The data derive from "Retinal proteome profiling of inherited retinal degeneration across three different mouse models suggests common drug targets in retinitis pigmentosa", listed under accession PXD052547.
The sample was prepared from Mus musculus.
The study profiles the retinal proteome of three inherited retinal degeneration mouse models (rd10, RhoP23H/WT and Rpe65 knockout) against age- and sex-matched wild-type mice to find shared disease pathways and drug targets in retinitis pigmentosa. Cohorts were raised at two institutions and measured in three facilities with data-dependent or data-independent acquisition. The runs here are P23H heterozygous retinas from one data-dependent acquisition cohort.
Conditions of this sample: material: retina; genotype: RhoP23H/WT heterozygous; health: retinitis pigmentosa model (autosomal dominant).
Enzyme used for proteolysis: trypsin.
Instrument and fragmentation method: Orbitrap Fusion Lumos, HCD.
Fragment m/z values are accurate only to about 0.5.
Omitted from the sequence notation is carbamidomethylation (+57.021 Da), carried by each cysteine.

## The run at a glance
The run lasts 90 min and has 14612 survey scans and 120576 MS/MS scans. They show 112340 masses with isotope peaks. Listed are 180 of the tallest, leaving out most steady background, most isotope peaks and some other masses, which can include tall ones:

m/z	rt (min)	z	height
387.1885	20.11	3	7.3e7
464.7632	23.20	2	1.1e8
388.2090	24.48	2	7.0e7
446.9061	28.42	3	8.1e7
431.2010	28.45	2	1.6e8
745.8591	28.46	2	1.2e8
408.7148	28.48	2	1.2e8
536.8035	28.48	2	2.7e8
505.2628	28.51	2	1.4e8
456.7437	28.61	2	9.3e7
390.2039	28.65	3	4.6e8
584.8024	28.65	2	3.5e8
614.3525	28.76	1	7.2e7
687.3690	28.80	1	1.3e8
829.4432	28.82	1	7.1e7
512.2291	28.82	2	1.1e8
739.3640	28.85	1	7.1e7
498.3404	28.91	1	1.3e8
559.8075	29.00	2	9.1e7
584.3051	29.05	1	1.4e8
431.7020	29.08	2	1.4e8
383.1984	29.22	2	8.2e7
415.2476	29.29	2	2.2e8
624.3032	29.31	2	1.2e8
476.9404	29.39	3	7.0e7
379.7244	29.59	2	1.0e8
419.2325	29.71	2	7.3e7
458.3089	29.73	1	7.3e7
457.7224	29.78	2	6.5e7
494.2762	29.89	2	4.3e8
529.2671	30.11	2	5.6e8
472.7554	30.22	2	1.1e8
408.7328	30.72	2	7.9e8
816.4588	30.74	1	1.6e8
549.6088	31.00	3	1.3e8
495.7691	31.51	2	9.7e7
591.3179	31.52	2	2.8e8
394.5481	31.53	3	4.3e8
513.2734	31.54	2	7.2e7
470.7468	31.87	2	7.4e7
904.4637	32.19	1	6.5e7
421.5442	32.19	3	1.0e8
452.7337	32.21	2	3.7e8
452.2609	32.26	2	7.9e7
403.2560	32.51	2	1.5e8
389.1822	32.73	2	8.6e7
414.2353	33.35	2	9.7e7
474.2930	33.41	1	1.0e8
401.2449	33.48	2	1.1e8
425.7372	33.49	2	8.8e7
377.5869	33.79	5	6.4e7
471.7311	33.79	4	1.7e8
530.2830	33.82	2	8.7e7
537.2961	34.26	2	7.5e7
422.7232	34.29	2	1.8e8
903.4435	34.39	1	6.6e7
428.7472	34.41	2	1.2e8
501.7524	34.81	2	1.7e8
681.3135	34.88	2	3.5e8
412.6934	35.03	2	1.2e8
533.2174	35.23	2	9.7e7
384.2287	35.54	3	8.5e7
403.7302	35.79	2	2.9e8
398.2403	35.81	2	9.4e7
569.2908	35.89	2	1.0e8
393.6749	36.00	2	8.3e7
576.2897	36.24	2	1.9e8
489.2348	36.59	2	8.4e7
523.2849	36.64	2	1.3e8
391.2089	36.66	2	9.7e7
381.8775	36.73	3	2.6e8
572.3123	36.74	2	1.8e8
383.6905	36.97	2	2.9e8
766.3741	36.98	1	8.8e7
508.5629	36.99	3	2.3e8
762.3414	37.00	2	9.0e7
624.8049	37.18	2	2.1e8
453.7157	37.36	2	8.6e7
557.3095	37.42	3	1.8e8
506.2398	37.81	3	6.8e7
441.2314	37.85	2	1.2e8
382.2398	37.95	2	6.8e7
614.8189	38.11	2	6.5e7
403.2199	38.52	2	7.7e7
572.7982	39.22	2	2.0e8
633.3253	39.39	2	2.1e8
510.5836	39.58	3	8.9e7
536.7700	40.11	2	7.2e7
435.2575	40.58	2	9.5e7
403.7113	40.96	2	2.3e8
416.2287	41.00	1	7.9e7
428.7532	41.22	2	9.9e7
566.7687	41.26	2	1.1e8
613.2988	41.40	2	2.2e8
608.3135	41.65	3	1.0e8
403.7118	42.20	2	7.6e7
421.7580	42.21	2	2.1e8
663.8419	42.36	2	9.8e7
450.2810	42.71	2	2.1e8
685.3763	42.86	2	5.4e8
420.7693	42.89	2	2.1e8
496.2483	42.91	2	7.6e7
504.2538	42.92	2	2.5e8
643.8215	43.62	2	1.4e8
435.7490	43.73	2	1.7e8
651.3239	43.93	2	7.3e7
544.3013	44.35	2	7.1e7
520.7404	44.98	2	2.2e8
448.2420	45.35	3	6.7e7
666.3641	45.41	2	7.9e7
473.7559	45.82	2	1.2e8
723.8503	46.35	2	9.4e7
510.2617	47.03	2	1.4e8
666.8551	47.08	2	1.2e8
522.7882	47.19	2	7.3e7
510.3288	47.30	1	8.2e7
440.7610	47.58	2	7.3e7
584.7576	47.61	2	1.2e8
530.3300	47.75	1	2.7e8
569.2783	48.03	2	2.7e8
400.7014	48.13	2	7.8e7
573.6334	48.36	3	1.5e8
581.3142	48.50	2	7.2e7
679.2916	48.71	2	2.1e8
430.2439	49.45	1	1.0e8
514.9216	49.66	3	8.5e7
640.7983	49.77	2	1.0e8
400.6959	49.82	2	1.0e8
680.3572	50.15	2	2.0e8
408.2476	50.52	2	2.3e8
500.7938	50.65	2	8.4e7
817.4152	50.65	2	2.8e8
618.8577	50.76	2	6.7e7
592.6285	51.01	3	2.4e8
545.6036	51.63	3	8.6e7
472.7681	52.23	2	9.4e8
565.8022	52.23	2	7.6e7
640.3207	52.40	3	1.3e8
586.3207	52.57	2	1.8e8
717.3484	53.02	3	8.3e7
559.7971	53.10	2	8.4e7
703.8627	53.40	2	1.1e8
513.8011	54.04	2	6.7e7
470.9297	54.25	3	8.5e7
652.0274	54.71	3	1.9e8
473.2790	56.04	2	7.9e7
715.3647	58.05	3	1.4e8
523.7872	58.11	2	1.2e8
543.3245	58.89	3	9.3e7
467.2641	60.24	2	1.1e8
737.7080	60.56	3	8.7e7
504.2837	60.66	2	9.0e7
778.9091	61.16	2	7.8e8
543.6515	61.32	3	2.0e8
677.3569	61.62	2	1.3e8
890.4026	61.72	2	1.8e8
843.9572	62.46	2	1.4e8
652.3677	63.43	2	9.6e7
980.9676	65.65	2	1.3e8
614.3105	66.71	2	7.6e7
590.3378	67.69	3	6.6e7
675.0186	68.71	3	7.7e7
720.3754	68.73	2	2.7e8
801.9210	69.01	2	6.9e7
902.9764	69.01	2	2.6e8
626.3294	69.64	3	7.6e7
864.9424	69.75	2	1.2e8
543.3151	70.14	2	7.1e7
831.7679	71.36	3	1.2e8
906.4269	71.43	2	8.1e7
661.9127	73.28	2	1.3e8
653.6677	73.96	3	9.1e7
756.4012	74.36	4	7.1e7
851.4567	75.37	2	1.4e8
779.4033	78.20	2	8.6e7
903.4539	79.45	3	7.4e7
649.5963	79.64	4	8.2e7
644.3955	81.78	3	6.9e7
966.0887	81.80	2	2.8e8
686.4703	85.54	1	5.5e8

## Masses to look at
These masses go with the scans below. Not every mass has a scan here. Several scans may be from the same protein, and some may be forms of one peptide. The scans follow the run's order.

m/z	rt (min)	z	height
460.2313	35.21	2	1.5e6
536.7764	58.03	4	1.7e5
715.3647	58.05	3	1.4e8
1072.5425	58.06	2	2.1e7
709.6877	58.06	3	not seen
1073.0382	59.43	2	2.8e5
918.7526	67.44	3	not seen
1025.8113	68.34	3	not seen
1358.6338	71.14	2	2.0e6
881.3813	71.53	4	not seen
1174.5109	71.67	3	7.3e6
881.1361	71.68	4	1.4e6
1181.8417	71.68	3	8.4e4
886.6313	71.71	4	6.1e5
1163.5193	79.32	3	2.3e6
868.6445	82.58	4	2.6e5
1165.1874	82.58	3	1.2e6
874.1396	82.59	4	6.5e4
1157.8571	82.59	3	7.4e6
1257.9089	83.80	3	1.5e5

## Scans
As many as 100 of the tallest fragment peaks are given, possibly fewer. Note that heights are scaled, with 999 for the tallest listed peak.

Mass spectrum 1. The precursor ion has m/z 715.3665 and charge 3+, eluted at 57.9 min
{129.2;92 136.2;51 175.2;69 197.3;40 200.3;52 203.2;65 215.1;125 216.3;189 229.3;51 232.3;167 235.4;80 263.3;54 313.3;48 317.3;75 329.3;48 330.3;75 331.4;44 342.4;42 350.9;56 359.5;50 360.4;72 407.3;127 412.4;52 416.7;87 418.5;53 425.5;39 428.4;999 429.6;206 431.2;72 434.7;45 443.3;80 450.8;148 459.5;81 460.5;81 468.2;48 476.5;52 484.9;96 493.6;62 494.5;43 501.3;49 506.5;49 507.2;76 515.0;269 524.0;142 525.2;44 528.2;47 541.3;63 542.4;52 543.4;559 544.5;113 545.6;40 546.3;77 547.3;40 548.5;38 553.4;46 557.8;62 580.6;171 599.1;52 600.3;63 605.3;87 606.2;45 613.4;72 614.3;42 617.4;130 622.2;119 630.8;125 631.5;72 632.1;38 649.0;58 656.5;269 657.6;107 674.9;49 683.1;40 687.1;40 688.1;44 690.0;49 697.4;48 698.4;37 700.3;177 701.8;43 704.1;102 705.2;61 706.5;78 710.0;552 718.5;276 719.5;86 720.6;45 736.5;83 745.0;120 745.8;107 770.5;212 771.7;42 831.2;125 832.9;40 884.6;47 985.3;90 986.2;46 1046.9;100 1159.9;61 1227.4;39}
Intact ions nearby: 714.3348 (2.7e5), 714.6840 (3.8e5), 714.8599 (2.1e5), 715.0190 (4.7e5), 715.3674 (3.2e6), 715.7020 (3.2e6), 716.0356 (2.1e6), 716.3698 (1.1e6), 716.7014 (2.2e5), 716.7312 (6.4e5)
Labelled peaks: y1 at 175.2, y2 at 232.3, y4 at 428.4, y5 at 543.4, y6 at 656.5, y7 at 770.5, y8 at 884.6, b2 at 200.3, b4 at 431.2, b4^2+ at 216.3, b5 at 546.3, b6 at 617.4, b7 at 718.5, b10^2+ at 524.0, b11^2+ at 580.6, b12^2+ at 630.8, b13^2+ at 688.1, b14^2+ at 745.0, b6-NH3 at 600.3, b7-H2O at 700.3, b10-H2O^2+ at 515.0, y5 13C at 544.5, b7 13C at 719.5, y7 13C at 771.7
Proposed sequence: KACADATLSQITNNIDPVGR (99%)

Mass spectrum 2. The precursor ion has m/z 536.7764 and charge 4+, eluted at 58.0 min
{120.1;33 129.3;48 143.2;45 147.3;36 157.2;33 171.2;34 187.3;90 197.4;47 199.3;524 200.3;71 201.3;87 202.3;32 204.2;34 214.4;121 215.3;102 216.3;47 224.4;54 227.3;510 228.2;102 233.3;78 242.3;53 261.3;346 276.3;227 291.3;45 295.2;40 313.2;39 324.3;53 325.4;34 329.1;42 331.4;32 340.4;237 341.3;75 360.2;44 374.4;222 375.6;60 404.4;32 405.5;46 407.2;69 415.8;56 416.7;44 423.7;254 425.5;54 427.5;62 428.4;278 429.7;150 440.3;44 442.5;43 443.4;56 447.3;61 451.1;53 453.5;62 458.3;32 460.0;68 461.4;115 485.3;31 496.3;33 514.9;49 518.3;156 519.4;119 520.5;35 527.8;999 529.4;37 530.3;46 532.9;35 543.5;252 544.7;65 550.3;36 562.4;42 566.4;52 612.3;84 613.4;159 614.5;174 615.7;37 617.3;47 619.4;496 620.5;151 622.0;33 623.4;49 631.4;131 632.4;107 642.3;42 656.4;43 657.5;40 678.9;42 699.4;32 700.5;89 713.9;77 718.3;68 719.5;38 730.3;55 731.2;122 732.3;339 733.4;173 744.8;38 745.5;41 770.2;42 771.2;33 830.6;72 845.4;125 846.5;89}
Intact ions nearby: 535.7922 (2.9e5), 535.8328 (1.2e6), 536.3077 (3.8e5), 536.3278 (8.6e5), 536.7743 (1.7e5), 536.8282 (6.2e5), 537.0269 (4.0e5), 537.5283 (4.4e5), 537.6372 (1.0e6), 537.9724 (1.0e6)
Same neutral mass as scan 1, at another charge and at about the same time. Recurring here: scan 1's b6, b7, y4, y5 and y6.
Labelled peaks: y3 at 331.4, y4 at 428.4, y5 at 543.5, y6 at 656.4, b3 at 360.2, b6 at 617.3, b7 at 718.3, a5 at 518.3, b7 13C at 719.5
Proposed sequence: KACADATLSQITNNIDPVGR (99%)

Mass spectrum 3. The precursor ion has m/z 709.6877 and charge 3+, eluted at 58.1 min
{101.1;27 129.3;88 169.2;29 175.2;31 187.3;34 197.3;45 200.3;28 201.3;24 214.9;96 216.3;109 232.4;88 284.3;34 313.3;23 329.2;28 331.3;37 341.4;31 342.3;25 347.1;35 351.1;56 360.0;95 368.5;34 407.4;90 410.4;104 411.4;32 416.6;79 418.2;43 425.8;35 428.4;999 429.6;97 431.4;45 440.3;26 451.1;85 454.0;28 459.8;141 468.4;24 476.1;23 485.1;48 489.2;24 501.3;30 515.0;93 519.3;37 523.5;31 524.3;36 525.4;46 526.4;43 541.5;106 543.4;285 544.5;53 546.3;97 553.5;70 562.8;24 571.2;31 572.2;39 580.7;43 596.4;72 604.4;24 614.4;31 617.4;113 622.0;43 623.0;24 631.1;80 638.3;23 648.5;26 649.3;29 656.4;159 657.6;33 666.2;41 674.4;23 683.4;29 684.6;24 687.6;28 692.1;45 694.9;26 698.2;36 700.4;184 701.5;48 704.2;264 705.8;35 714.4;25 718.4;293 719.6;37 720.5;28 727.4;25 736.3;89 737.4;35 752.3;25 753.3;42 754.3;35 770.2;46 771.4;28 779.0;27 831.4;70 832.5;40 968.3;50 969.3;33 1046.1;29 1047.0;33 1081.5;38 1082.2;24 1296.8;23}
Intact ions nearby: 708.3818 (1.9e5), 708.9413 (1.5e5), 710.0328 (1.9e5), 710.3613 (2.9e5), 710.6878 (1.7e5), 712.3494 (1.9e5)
Labelled peaks: y1 at 175.2, y2 at 232.4, y3 at 331.3, y4 at 428.4, y4^2+ at 214.9, y5 at 543.4, y6 at 656.4, y10^2+ at 541.5, y12 at 1296.8, b2 at 200.3, b4 at 431.4, b4^2+ at 216.3, b5 at 546.3, b6 at 617.4, b7 at 718.4, b7^2+ at 360.0, b9^2+ at 459.8, b14^2+ at 736.3, y3-H2O at 313.3, y4-H2O at 410.4, y5-H2O at 525.4, b7-H2O at 700.4, b8-H2O^2+ at 407.4, b10-H2O^2+ at 515.0, p-H2O^3+ at 704.2, y5 13C at 544.5, b7-H2O 13C at 701.5
Proposed sequence: KACADATLSQITN[-17.0265]NIDPVGR (50%); else KACADATLSQITNN[-17.0265]IDPVGR (25%)

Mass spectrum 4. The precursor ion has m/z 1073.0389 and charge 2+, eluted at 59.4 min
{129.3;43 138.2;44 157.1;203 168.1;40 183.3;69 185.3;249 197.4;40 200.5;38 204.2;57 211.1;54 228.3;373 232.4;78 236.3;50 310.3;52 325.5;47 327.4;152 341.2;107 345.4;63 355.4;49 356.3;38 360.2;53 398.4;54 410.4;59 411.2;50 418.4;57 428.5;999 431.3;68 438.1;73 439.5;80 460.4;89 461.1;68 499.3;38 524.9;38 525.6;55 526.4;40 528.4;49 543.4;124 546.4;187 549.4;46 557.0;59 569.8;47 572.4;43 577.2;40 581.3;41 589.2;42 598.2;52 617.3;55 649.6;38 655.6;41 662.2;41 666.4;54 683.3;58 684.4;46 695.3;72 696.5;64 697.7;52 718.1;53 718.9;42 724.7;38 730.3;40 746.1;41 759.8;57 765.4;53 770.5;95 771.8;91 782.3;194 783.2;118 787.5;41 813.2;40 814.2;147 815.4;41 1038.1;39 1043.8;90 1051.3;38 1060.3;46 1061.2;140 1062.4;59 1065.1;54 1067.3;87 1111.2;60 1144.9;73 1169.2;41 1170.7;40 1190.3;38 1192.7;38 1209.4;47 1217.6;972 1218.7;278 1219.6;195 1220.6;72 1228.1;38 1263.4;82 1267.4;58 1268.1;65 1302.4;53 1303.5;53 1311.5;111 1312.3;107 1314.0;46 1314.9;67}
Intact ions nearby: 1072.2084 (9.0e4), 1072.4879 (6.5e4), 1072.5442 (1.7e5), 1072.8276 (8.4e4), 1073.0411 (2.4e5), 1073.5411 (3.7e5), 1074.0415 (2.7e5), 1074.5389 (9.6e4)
Labelled peaks: y4 at 428.5, y5 at 543.4, y7 at 770.5, b3 at 360.2, b4 at 431.3, b5 at 546.4, b6 at 617.3, y1-H2O at 157.1, y4-H2O at 410.4, b2-NH3 at 183.3, b5-H2O at 528.4
Proposed sequence: KACADATLSQITN[+0.9840]NIDPVGR (35%); else KACADATLSQ[+0.9840]ITNNIDPVGR (30%); else KACADATLSQITNNIDPVGR via the M+1 peak (25%)

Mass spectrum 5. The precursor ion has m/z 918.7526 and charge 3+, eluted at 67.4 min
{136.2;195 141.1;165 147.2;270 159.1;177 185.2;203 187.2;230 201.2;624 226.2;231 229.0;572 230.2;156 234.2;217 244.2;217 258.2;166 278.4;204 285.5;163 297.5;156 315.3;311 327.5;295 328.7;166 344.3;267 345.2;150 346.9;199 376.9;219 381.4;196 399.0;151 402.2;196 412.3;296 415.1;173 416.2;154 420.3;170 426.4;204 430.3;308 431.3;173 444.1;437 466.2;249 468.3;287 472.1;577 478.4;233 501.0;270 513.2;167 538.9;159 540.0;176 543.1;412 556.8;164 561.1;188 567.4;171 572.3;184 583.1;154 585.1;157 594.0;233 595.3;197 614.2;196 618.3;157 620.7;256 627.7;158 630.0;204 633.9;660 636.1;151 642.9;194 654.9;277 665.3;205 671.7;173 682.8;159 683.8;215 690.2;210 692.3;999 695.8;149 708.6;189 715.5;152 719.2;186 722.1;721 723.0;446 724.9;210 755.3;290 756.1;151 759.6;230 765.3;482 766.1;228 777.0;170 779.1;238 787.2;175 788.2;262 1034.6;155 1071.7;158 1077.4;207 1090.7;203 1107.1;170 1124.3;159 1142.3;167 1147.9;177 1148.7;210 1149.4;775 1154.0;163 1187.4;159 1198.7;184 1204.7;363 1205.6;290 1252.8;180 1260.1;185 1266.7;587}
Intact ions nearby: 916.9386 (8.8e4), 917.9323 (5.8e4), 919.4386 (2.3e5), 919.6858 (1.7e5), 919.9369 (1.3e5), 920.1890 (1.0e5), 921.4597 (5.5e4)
Labelled peaks: y1 at 147.2, y2 at 234.2, y3 at 381.4, y4 at 468.3, y5 at 567.4, y7 at 755.3, y11 at 1198.7, b2 at 187.2, b3 at 315.3, b4 at 444.1, b11^2+ at 665.3, b12^2+ at 722.1, b13^2+ at 779.1, a2 at 159.1, imm Y at 136.2, y7 13C at 756.1
Proposed sequence: ADQELM[+15.9949]TYSHDNIICGITSVSFSK and a sodium ion in place of a proton (+21.982 Da), position not fixed by the fragments (90%)

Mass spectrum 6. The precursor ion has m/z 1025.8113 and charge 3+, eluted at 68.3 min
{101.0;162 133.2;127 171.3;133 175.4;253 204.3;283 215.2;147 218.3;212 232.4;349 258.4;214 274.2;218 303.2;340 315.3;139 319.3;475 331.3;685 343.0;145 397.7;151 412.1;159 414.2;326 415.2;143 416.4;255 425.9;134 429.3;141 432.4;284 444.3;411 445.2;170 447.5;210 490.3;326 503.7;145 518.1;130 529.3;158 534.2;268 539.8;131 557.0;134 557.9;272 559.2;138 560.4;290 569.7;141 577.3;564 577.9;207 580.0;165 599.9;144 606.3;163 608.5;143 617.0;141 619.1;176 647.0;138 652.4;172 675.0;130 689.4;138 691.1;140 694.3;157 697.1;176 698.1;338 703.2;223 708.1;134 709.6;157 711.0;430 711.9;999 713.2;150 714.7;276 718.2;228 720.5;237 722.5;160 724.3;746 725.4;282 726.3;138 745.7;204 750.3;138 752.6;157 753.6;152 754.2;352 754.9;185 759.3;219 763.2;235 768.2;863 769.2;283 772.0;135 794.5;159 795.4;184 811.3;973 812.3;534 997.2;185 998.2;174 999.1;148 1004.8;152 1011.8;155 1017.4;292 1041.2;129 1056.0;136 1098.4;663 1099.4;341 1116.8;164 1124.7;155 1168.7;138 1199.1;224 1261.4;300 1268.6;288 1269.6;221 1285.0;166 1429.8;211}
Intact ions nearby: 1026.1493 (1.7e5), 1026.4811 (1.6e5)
Labelled peaks: y2 at 232.4, y3 at 319.3, y4 at 490.3, y5 at 577.3, y6 at 724.3, y7 at 811.3, y10 at 1098.4, y12 at 1268.6, y13^2+ at 714.7, b4 at 444.3, b13^2+ at 768.2, b4 13C at 445.2, y6 13C at 725.4, y7 13C at 812.3, y10 13C at 1099.4, y12 13C at 1269.6
Proposed sequence: ADQELM[+15.9949]TYSHDNIICGITSVSFSK[+43.0058]SGR (90%)

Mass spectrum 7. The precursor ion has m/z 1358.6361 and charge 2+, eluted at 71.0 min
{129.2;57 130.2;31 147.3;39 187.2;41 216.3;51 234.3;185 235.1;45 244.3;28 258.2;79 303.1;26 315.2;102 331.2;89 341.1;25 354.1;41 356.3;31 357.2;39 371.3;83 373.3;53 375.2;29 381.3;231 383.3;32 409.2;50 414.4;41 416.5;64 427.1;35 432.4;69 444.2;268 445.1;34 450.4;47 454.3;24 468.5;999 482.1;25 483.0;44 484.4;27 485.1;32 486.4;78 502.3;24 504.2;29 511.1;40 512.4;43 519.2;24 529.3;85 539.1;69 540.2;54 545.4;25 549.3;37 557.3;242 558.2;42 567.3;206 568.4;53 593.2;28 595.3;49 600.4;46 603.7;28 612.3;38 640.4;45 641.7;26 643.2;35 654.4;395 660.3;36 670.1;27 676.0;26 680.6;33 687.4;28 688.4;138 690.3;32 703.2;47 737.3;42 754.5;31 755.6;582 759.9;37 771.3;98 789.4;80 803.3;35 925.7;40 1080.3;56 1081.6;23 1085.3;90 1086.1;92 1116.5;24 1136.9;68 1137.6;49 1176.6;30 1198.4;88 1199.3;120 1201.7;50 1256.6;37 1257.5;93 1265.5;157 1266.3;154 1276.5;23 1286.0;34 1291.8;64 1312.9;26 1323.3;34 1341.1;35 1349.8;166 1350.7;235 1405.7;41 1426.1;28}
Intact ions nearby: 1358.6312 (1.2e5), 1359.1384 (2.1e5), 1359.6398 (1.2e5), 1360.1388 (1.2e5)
Against scan 5, this peptide measures about 37.98 Da lighter. Recurring here: scan 5's b3, b4, y1, y2, y3, y4, y5 and y7.
Labelled peaks: y1 at 147.3, y2 at 234.3, y3 at 381.3, y4 at 468.5, y5 at 567.3, y6 at 654.4, y7 at 755.6, y9 at 925.7, b2 at 187.2, b3 at 315.2, b4 at 444.2, b5 at 557.3, b6 at 688.4, b7 at 789.4, b10 at 1176.6, b12 at 1405.7, y1-H2O at 129.2, y2-H2O at 216.3, y4-H2O at 450.4, b7-H2O at 771.3, a5 at 529.3, a6 at 660.3, p-H2O^2+ at 1349.8, b4 13C at 445.1, b5 13C at 558.2, y5 13C at 568.4
Proposed sequence: ADQELMTYSHDNIICGITSVSFSK (99%)

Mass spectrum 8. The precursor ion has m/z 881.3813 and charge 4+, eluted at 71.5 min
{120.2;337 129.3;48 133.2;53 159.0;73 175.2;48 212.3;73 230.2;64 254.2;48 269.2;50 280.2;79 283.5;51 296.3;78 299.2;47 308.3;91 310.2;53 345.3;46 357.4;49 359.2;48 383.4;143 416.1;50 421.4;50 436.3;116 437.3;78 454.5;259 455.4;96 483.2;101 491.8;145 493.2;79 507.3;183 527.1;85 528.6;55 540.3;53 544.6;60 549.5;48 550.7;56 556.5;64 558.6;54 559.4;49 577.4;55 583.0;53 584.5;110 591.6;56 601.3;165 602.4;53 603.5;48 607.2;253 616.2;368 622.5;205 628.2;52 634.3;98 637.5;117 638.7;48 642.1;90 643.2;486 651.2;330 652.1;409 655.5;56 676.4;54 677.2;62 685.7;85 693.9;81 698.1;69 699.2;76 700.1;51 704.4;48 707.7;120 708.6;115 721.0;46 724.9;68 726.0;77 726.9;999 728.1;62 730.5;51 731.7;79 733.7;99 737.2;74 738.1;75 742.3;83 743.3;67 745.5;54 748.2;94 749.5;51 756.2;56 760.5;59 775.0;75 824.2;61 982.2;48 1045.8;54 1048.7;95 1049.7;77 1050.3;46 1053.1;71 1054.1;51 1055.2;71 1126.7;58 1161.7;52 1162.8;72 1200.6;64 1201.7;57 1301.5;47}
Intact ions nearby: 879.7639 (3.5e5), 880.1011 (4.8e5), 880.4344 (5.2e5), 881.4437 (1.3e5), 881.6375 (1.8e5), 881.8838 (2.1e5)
Labelled peaks: y1 at 175.2, y3 at 436.3, y4 at 507.3, y5 at 622.5, y9^2+ at 491.8, y11 at 1200.6, y19^2+ at 1055.2, b2 at 230.2, b11^2+ at 616.2, b12^2+ at 651.2, imm F at 120.2, y11 13C at 1201.7
Proposed sequence: QTFTGHESDINAICFFPN[+0.9840]GNAFATGSDDATCR (70%); else QTFTGHESDINAICFFPNGN[+0.9840]AFATGSDDATCR (15%)

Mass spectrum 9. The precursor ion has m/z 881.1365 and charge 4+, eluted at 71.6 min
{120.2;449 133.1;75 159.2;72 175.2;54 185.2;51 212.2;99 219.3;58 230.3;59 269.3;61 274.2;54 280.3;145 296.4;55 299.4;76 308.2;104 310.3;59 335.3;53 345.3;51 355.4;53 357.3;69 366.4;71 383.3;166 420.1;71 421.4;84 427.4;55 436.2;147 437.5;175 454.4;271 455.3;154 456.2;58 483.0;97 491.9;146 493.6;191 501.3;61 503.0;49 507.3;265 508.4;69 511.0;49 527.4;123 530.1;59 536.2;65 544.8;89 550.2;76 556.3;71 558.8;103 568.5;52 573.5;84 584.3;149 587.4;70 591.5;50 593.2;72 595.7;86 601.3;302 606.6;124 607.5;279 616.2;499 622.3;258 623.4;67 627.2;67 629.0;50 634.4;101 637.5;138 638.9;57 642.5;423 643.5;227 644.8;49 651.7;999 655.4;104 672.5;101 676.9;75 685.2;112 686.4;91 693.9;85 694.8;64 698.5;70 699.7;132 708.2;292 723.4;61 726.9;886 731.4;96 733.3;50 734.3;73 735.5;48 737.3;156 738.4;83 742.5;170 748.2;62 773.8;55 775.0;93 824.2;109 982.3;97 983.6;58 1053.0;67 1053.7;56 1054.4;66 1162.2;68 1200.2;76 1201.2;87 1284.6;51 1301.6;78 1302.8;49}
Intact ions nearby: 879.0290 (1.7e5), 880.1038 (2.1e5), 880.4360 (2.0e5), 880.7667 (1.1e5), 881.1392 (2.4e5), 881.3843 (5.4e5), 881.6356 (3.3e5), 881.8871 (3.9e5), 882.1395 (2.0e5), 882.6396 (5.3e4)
Labelled peaks: y1 at 175.2, y2 at 335.3, y3 at 436.2, y4 at 507.3, y5 at 622.3, y6 at 737.3, y7 at 824.2, y9 at 982.3, y9^2+ at 491.9, y10^2+ at 527.4, y19^2+ at 1054.4, b2 at 230.3, b6 at 672.5, b10^2+ at 558.8, b11^2+ at 616.2, b12 at 1301.6, b12^2+ at 651.7, b13^2+ at 708.2, b17^2+ at 983.6, b2-H2O at 212.2, b6-NH3 at 655.4, b12-NH3 at 1284.6, b12-H2O^2+ at 642.5, imm F at 120.2, y4 13C at 508.4, y5 13C at 623.4, y6 13C at 738.4
Proposed sequence: QTFTGHESDINAICFFPNGNAFATGSDDATCR (99%)

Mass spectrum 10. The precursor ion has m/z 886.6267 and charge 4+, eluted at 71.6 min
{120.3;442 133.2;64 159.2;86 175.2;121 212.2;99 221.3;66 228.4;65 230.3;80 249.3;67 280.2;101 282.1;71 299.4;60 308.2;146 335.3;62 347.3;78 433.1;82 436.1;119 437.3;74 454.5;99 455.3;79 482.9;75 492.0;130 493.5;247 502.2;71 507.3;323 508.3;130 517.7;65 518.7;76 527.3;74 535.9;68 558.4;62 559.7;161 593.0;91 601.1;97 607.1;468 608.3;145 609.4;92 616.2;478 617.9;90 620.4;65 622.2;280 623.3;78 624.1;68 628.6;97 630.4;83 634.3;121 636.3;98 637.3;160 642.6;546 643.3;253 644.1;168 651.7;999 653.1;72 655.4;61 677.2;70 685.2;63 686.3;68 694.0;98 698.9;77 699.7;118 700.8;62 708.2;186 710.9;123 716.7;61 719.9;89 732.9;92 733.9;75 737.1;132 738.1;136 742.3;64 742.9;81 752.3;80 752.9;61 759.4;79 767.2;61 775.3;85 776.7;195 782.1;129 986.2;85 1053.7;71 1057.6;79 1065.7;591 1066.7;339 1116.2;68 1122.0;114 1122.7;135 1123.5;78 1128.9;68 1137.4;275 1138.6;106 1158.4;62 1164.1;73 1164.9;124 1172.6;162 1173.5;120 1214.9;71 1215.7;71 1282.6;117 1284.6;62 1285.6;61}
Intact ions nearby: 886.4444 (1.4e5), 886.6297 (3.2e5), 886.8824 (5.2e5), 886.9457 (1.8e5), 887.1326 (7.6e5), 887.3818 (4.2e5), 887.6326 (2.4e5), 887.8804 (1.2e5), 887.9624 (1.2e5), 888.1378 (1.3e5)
Labelled peaks: no assignments
Proposed sequence: no reliable match

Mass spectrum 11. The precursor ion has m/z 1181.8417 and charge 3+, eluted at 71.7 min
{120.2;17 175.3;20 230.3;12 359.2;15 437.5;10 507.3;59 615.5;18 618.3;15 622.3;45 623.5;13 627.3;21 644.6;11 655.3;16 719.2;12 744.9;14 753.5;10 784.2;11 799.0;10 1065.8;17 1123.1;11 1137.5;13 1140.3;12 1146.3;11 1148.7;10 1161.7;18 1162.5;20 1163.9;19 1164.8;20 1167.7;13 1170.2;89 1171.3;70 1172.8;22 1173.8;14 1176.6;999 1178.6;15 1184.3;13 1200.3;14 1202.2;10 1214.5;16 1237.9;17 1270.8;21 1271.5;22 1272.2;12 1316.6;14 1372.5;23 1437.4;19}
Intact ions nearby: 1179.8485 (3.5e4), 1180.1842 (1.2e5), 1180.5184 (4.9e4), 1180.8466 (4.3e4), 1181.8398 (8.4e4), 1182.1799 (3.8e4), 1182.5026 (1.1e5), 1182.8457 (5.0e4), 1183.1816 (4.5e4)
Labelled peaks: no assignments
Proposed sequence: no reliable match

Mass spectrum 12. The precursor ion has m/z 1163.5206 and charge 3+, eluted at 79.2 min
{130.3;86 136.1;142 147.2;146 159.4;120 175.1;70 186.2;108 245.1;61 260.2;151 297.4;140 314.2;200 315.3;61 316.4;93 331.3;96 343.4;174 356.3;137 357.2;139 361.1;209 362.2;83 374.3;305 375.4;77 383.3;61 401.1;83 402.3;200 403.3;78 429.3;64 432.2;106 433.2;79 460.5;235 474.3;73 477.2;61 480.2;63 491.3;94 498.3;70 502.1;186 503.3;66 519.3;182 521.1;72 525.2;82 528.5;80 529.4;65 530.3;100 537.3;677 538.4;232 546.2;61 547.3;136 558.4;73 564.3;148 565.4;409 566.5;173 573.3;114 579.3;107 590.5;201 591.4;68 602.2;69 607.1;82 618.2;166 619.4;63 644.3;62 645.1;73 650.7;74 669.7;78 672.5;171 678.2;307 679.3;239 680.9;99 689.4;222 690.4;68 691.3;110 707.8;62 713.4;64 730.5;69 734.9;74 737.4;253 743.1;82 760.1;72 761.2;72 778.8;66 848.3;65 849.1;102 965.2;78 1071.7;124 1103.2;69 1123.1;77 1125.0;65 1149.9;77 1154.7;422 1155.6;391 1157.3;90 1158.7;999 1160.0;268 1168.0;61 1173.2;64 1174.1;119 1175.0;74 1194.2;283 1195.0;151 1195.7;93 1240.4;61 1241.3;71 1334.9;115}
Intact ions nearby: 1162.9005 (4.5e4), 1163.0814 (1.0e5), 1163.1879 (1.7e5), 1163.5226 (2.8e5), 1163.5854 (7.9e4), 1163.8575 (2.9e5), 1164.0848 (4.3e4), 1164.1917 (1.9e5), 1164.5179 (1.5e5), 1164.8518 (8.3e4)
Labelled peaks: y1 at 147.2, y2 at 260.2, y3 at 374.3, y4 at 537.3, y6 at 737.4, y21^2+ at 1158.7, y22^2+ at 1194.2, b2 at 175.1, b3 at 361.1, b21^2+ at 1125.0, y3-H2O at 356.3, y3-NH3 at 357.2, y4-H2O at 519.3, a5 at 579.3, imm Y at 136.1, y3 13C at 375.4, y4 13C at 538.4
Proposed sequence: SSWVM[+15.9949]TCAYAPSGNYVACGGLDN[+0.9840]ICSIYNLK (55%); else SSWVM[+15.9949]TCAYAPSGN[+0.9840]YVACGGLDNICSIYNLK (25%)

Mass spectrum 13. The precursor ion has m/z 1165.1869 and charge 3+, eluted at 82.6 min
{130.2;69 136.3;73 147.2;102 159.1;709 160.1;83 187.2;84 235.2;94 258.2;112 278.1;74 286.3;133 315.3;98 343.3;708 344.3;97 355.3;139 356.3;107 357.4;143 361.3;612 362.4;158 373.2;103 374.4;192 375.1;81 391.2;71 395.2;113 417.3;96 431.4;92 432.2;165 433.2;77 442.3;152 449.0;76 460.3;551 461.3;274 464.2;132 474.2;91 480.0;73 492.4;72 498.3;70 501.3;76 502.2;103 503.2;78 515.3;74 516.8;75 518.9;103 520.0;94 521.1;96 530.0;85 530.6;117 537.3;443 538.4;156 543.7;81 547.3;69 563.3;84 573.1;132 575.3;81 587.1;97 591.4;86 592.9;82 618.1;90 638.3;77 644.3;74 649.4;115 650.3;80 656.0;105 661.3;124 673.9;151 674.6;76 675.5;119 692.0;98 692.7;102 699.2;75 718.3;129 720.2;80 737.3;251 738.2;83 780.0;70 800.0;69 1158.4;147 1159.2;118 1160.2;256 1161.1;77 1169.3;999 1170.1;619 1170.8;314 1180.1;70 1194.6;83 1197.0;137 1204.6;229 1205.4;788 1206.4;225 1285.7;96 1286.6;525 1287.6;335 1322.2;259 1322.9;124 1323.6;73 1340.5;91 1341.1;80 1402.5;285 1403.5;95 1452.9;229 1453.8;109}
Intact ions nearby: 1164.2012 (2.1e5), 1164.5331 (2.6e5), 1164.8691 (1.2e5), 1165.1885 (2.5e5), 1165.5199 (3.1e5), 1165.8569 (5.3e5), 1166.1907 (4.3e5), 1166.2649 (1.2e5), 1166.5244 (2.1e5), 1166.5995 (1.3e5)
Labelled peaks: y1 at 147.2, y3 at 374.4, y4 at 537.3, y21^2+ at 1169.3, y22^2+ at 1204.6, b3 at 361.3, b4 at 460.3, b5 at 591.4, y1-NH3 at 130.2, y3-NH3 at 357.4, b3-H2O at 343.3, b4-H2O at 442.3, b12-H2O at 1323.6, a5 or y9^2+ at 563.3, imm Y at 136.3, imm W at 159.1, b3 13C at 362.4, y4 13C at 538.4
Proposed sequence: SSWVMTCAYAPSGNYVACGGLDNICSIYNLK + a sodium ion in place of a proton (+21.982 Da) (site open) (90%)

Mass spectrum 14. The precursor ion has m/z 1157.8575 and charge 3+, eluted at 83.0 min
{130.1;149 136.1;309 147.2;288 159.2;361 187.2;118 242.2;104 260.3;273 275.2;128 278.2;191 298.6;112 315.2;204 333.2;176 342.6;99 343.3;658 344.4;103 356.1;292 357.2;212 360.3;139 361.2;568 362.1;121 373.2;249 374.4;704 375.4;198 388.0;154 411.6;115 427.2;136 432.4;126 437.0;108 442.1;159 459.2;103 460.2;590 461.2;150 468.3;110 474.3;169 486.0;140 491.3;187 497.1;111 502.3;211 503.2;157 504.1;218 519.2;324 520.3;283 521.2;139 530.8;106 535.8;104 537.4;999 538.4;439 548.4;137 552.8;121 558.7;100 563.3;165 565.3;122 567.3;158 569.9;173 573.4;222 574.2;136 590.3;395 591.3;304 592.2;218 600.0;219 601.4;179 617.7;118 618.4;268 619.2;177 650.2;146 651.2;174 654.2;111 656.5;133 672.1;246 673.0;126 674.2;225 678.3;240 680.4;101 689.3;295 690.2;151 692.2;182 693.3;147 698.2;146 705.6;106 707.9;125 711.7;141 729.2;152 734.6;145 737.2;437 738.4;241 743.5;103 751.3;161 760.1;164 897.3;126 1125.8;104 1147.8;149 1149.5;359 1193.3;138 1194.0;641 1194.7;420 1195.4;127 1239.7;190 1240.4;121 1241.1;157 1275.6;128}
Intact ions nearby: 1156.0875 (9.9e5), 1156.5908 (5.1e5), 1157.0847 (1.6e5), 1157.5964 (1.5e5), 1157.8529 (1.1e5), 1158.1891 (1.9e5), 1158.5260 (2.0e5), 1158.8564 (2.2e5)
Compared with scan 13, this peptide measures about 21.99 Da lighter. Recurring here: scan 13's b3, b4, y1, y3 and y4. Moved by the same mass, divided by the ion's charge: that scan's y22^2+ to 1194.0.
Labelled peaks: y1 at 147.2, y2 at 260.3, y3 at 374.4, y4 at 537.4, y10 at 1239.7, y22^2+ at 1194.0, b3 at 361.2, b4 at 460.2, y1-NH3 at 130.1, y2-H2O at 242.2, a3 at 333.2, imm Y at 136.1, imm W at 159.2, b3 13C at 362.1, y3 13C at 375.4, b4 13C at 461.2, y4 13C at 538.4
Proposed sequence: SSWVMTCAYAPSGNYVACGGLDNICSIYNLK (99%)

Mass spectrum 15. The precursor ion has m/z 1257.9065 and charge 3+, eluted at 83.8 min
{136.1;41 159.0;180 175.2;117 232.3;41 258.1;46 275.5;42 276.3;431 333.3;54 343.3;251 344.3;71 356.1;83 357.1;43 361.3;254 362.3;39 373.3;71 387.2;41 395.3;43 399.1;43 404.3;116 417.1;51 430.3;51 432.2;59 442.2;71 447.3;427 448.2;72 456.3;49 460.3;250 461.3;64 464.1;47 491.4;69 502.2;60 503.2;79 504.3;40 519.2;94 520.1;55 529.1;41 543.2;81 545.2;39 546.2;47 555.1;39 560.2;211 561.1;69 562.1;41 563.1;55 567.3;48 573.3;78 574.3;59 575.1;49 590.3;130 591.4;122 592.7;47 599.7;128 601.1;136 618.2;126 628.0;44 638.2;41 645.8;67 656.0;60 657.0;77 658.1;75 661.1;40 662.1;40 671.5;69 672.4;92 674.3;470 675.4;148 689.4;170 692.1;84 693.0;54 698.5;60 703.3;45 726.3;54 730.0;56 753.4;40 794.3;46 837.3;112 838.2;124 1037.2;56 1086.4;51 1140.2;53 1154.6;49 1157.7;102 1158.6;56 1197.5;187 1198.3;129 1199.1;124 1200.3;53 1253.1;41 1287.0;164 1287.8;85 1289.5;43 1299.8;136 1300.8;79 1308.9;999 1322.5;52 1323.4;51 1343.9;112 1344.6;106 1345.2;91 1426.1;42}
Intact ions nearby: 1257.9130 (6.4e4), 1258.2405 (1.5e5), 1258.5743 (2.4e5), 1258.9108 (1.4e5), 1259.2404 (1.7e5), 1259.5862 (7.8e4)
Labelled peaks: y2 at 276.3, y3 at 447.3, y4 at 560.2, y5 at 674.3, y6 at 837.3, y9 at 1197.5, y9^2+ at 599.7, y24^2+ at 1343.9, b3 at 361.3, b4 at 460.3, b9 at 1086.4, b10 at 1157.7, b3-H2O at 343.3, a3 at 333.3, y1 or b2 at 175.2, imm Y at 136.1, imm W at 159.0, b3 13C at 362.3, y3 13C at 448.2, b4 13C at 461.3, y4 13C at 561.1, y5 13C at 675.4, b10 13C at 1158.6
Proposed sequence: SSWVMTCAYAPSGNYVACGGLDNICSIYNLK[+43.0058]TR (40%)

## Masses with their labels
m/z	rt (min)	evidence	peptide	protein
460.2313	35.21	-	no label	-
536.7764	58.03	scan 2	KACADATLSQITNNIDPVGR	Gnb1
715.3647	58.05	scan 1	KACADATLSQITNNIDPVGR	Gnb1
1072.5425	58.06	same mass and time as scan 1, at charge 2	KACADATLSQITNNIDPVGR	Gnb1
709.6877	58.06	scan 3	KACADATLSQITN[-17.0265]NIDPVGR (only a guess)	Gnb1, if the peptide is right
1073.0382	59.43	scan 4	KACADATLSQITN[+0.9840]NIDPVGR (modification uncertain)	Gnb1
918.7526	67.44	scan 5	ADQELM[+15.9949]TYSHDNIICGITSVSFSK + a sodium ion in place of a proton (+21.982 Da) (site open)	Gnb1
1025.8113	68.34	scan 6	ADQELM[+15.9949]TYSHDNIICGITSVSFSK[+43.0058]SGR	Gnb1
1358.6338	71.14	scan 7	ADQELMTYSHDNIICGITSVSFSK	Gnb1
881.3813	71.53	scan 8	QTFTGHESDINAICFFPN[+0.9840]GNAFATGSDDATCR (site uncertain)	Gnb1
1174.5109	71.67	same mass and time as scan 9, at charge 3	QTFTGHESDINAICFFPNGNAFATGSDDATCR	Gnb1
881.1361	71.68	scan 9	QTFTGHESDINAICFFPNGNAFATGSDDATCR	Gnb1
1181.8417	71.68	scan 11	no label	-
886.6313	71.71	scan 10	no label	-
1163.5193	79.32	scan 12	SSWVM[+15.9949]TCAYAPSGNYVACGGLDN[+0.9840]ICSIYNLK (uncertain)	Gnb1 (or a close relative), if the peptide is right
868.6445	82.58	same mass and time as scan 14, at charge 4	SSWVMTCAYAPSGNYVACGGLDNICSIYNLK	Gnb1 (or a close relative)
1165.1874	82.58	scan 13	SSWVMTCAYAPSGNYVACGGLDNICSIYNLK, carrying a sodium ion in place of a proton (+21.982 Da) at an undetermined site	Gnb1 (or a close relative)
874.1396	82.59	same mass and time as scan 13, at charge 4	SSWVMTCAYAPSGNYVACGGLDNICSIYNLK and a sodium ion in place of a proton (+21.982 Da), position not fixed by the fragments	Gnb1 (or a close relative)
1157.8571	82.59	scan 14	SSWVMTCAYAPSGNYVACGGLDNICSIYNLK	Gnb1 (or a close relative)
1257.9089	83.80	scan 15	SSWVMTCAYAPSGNYVACGGLDNICSIYNLK[+43.0058]TR (only a guess)	Gnb1 (or a close relative), if the peptide is right

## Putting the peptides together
- Scans 1, 2, 4, 5, 6, 7, 8, 9, 13 and 14: 5 peptides of Guanine nucleotide-binding protein G(I)/G(S)/G(T) subunit beta-1 (Gnb1, P62874). These scans cover residues 23-42, 97-127, 220-251 and 257-283 of its 340 residues. 1 of the peptides could also come from a close relative. Scans 3, 12 and 15 may belong here too.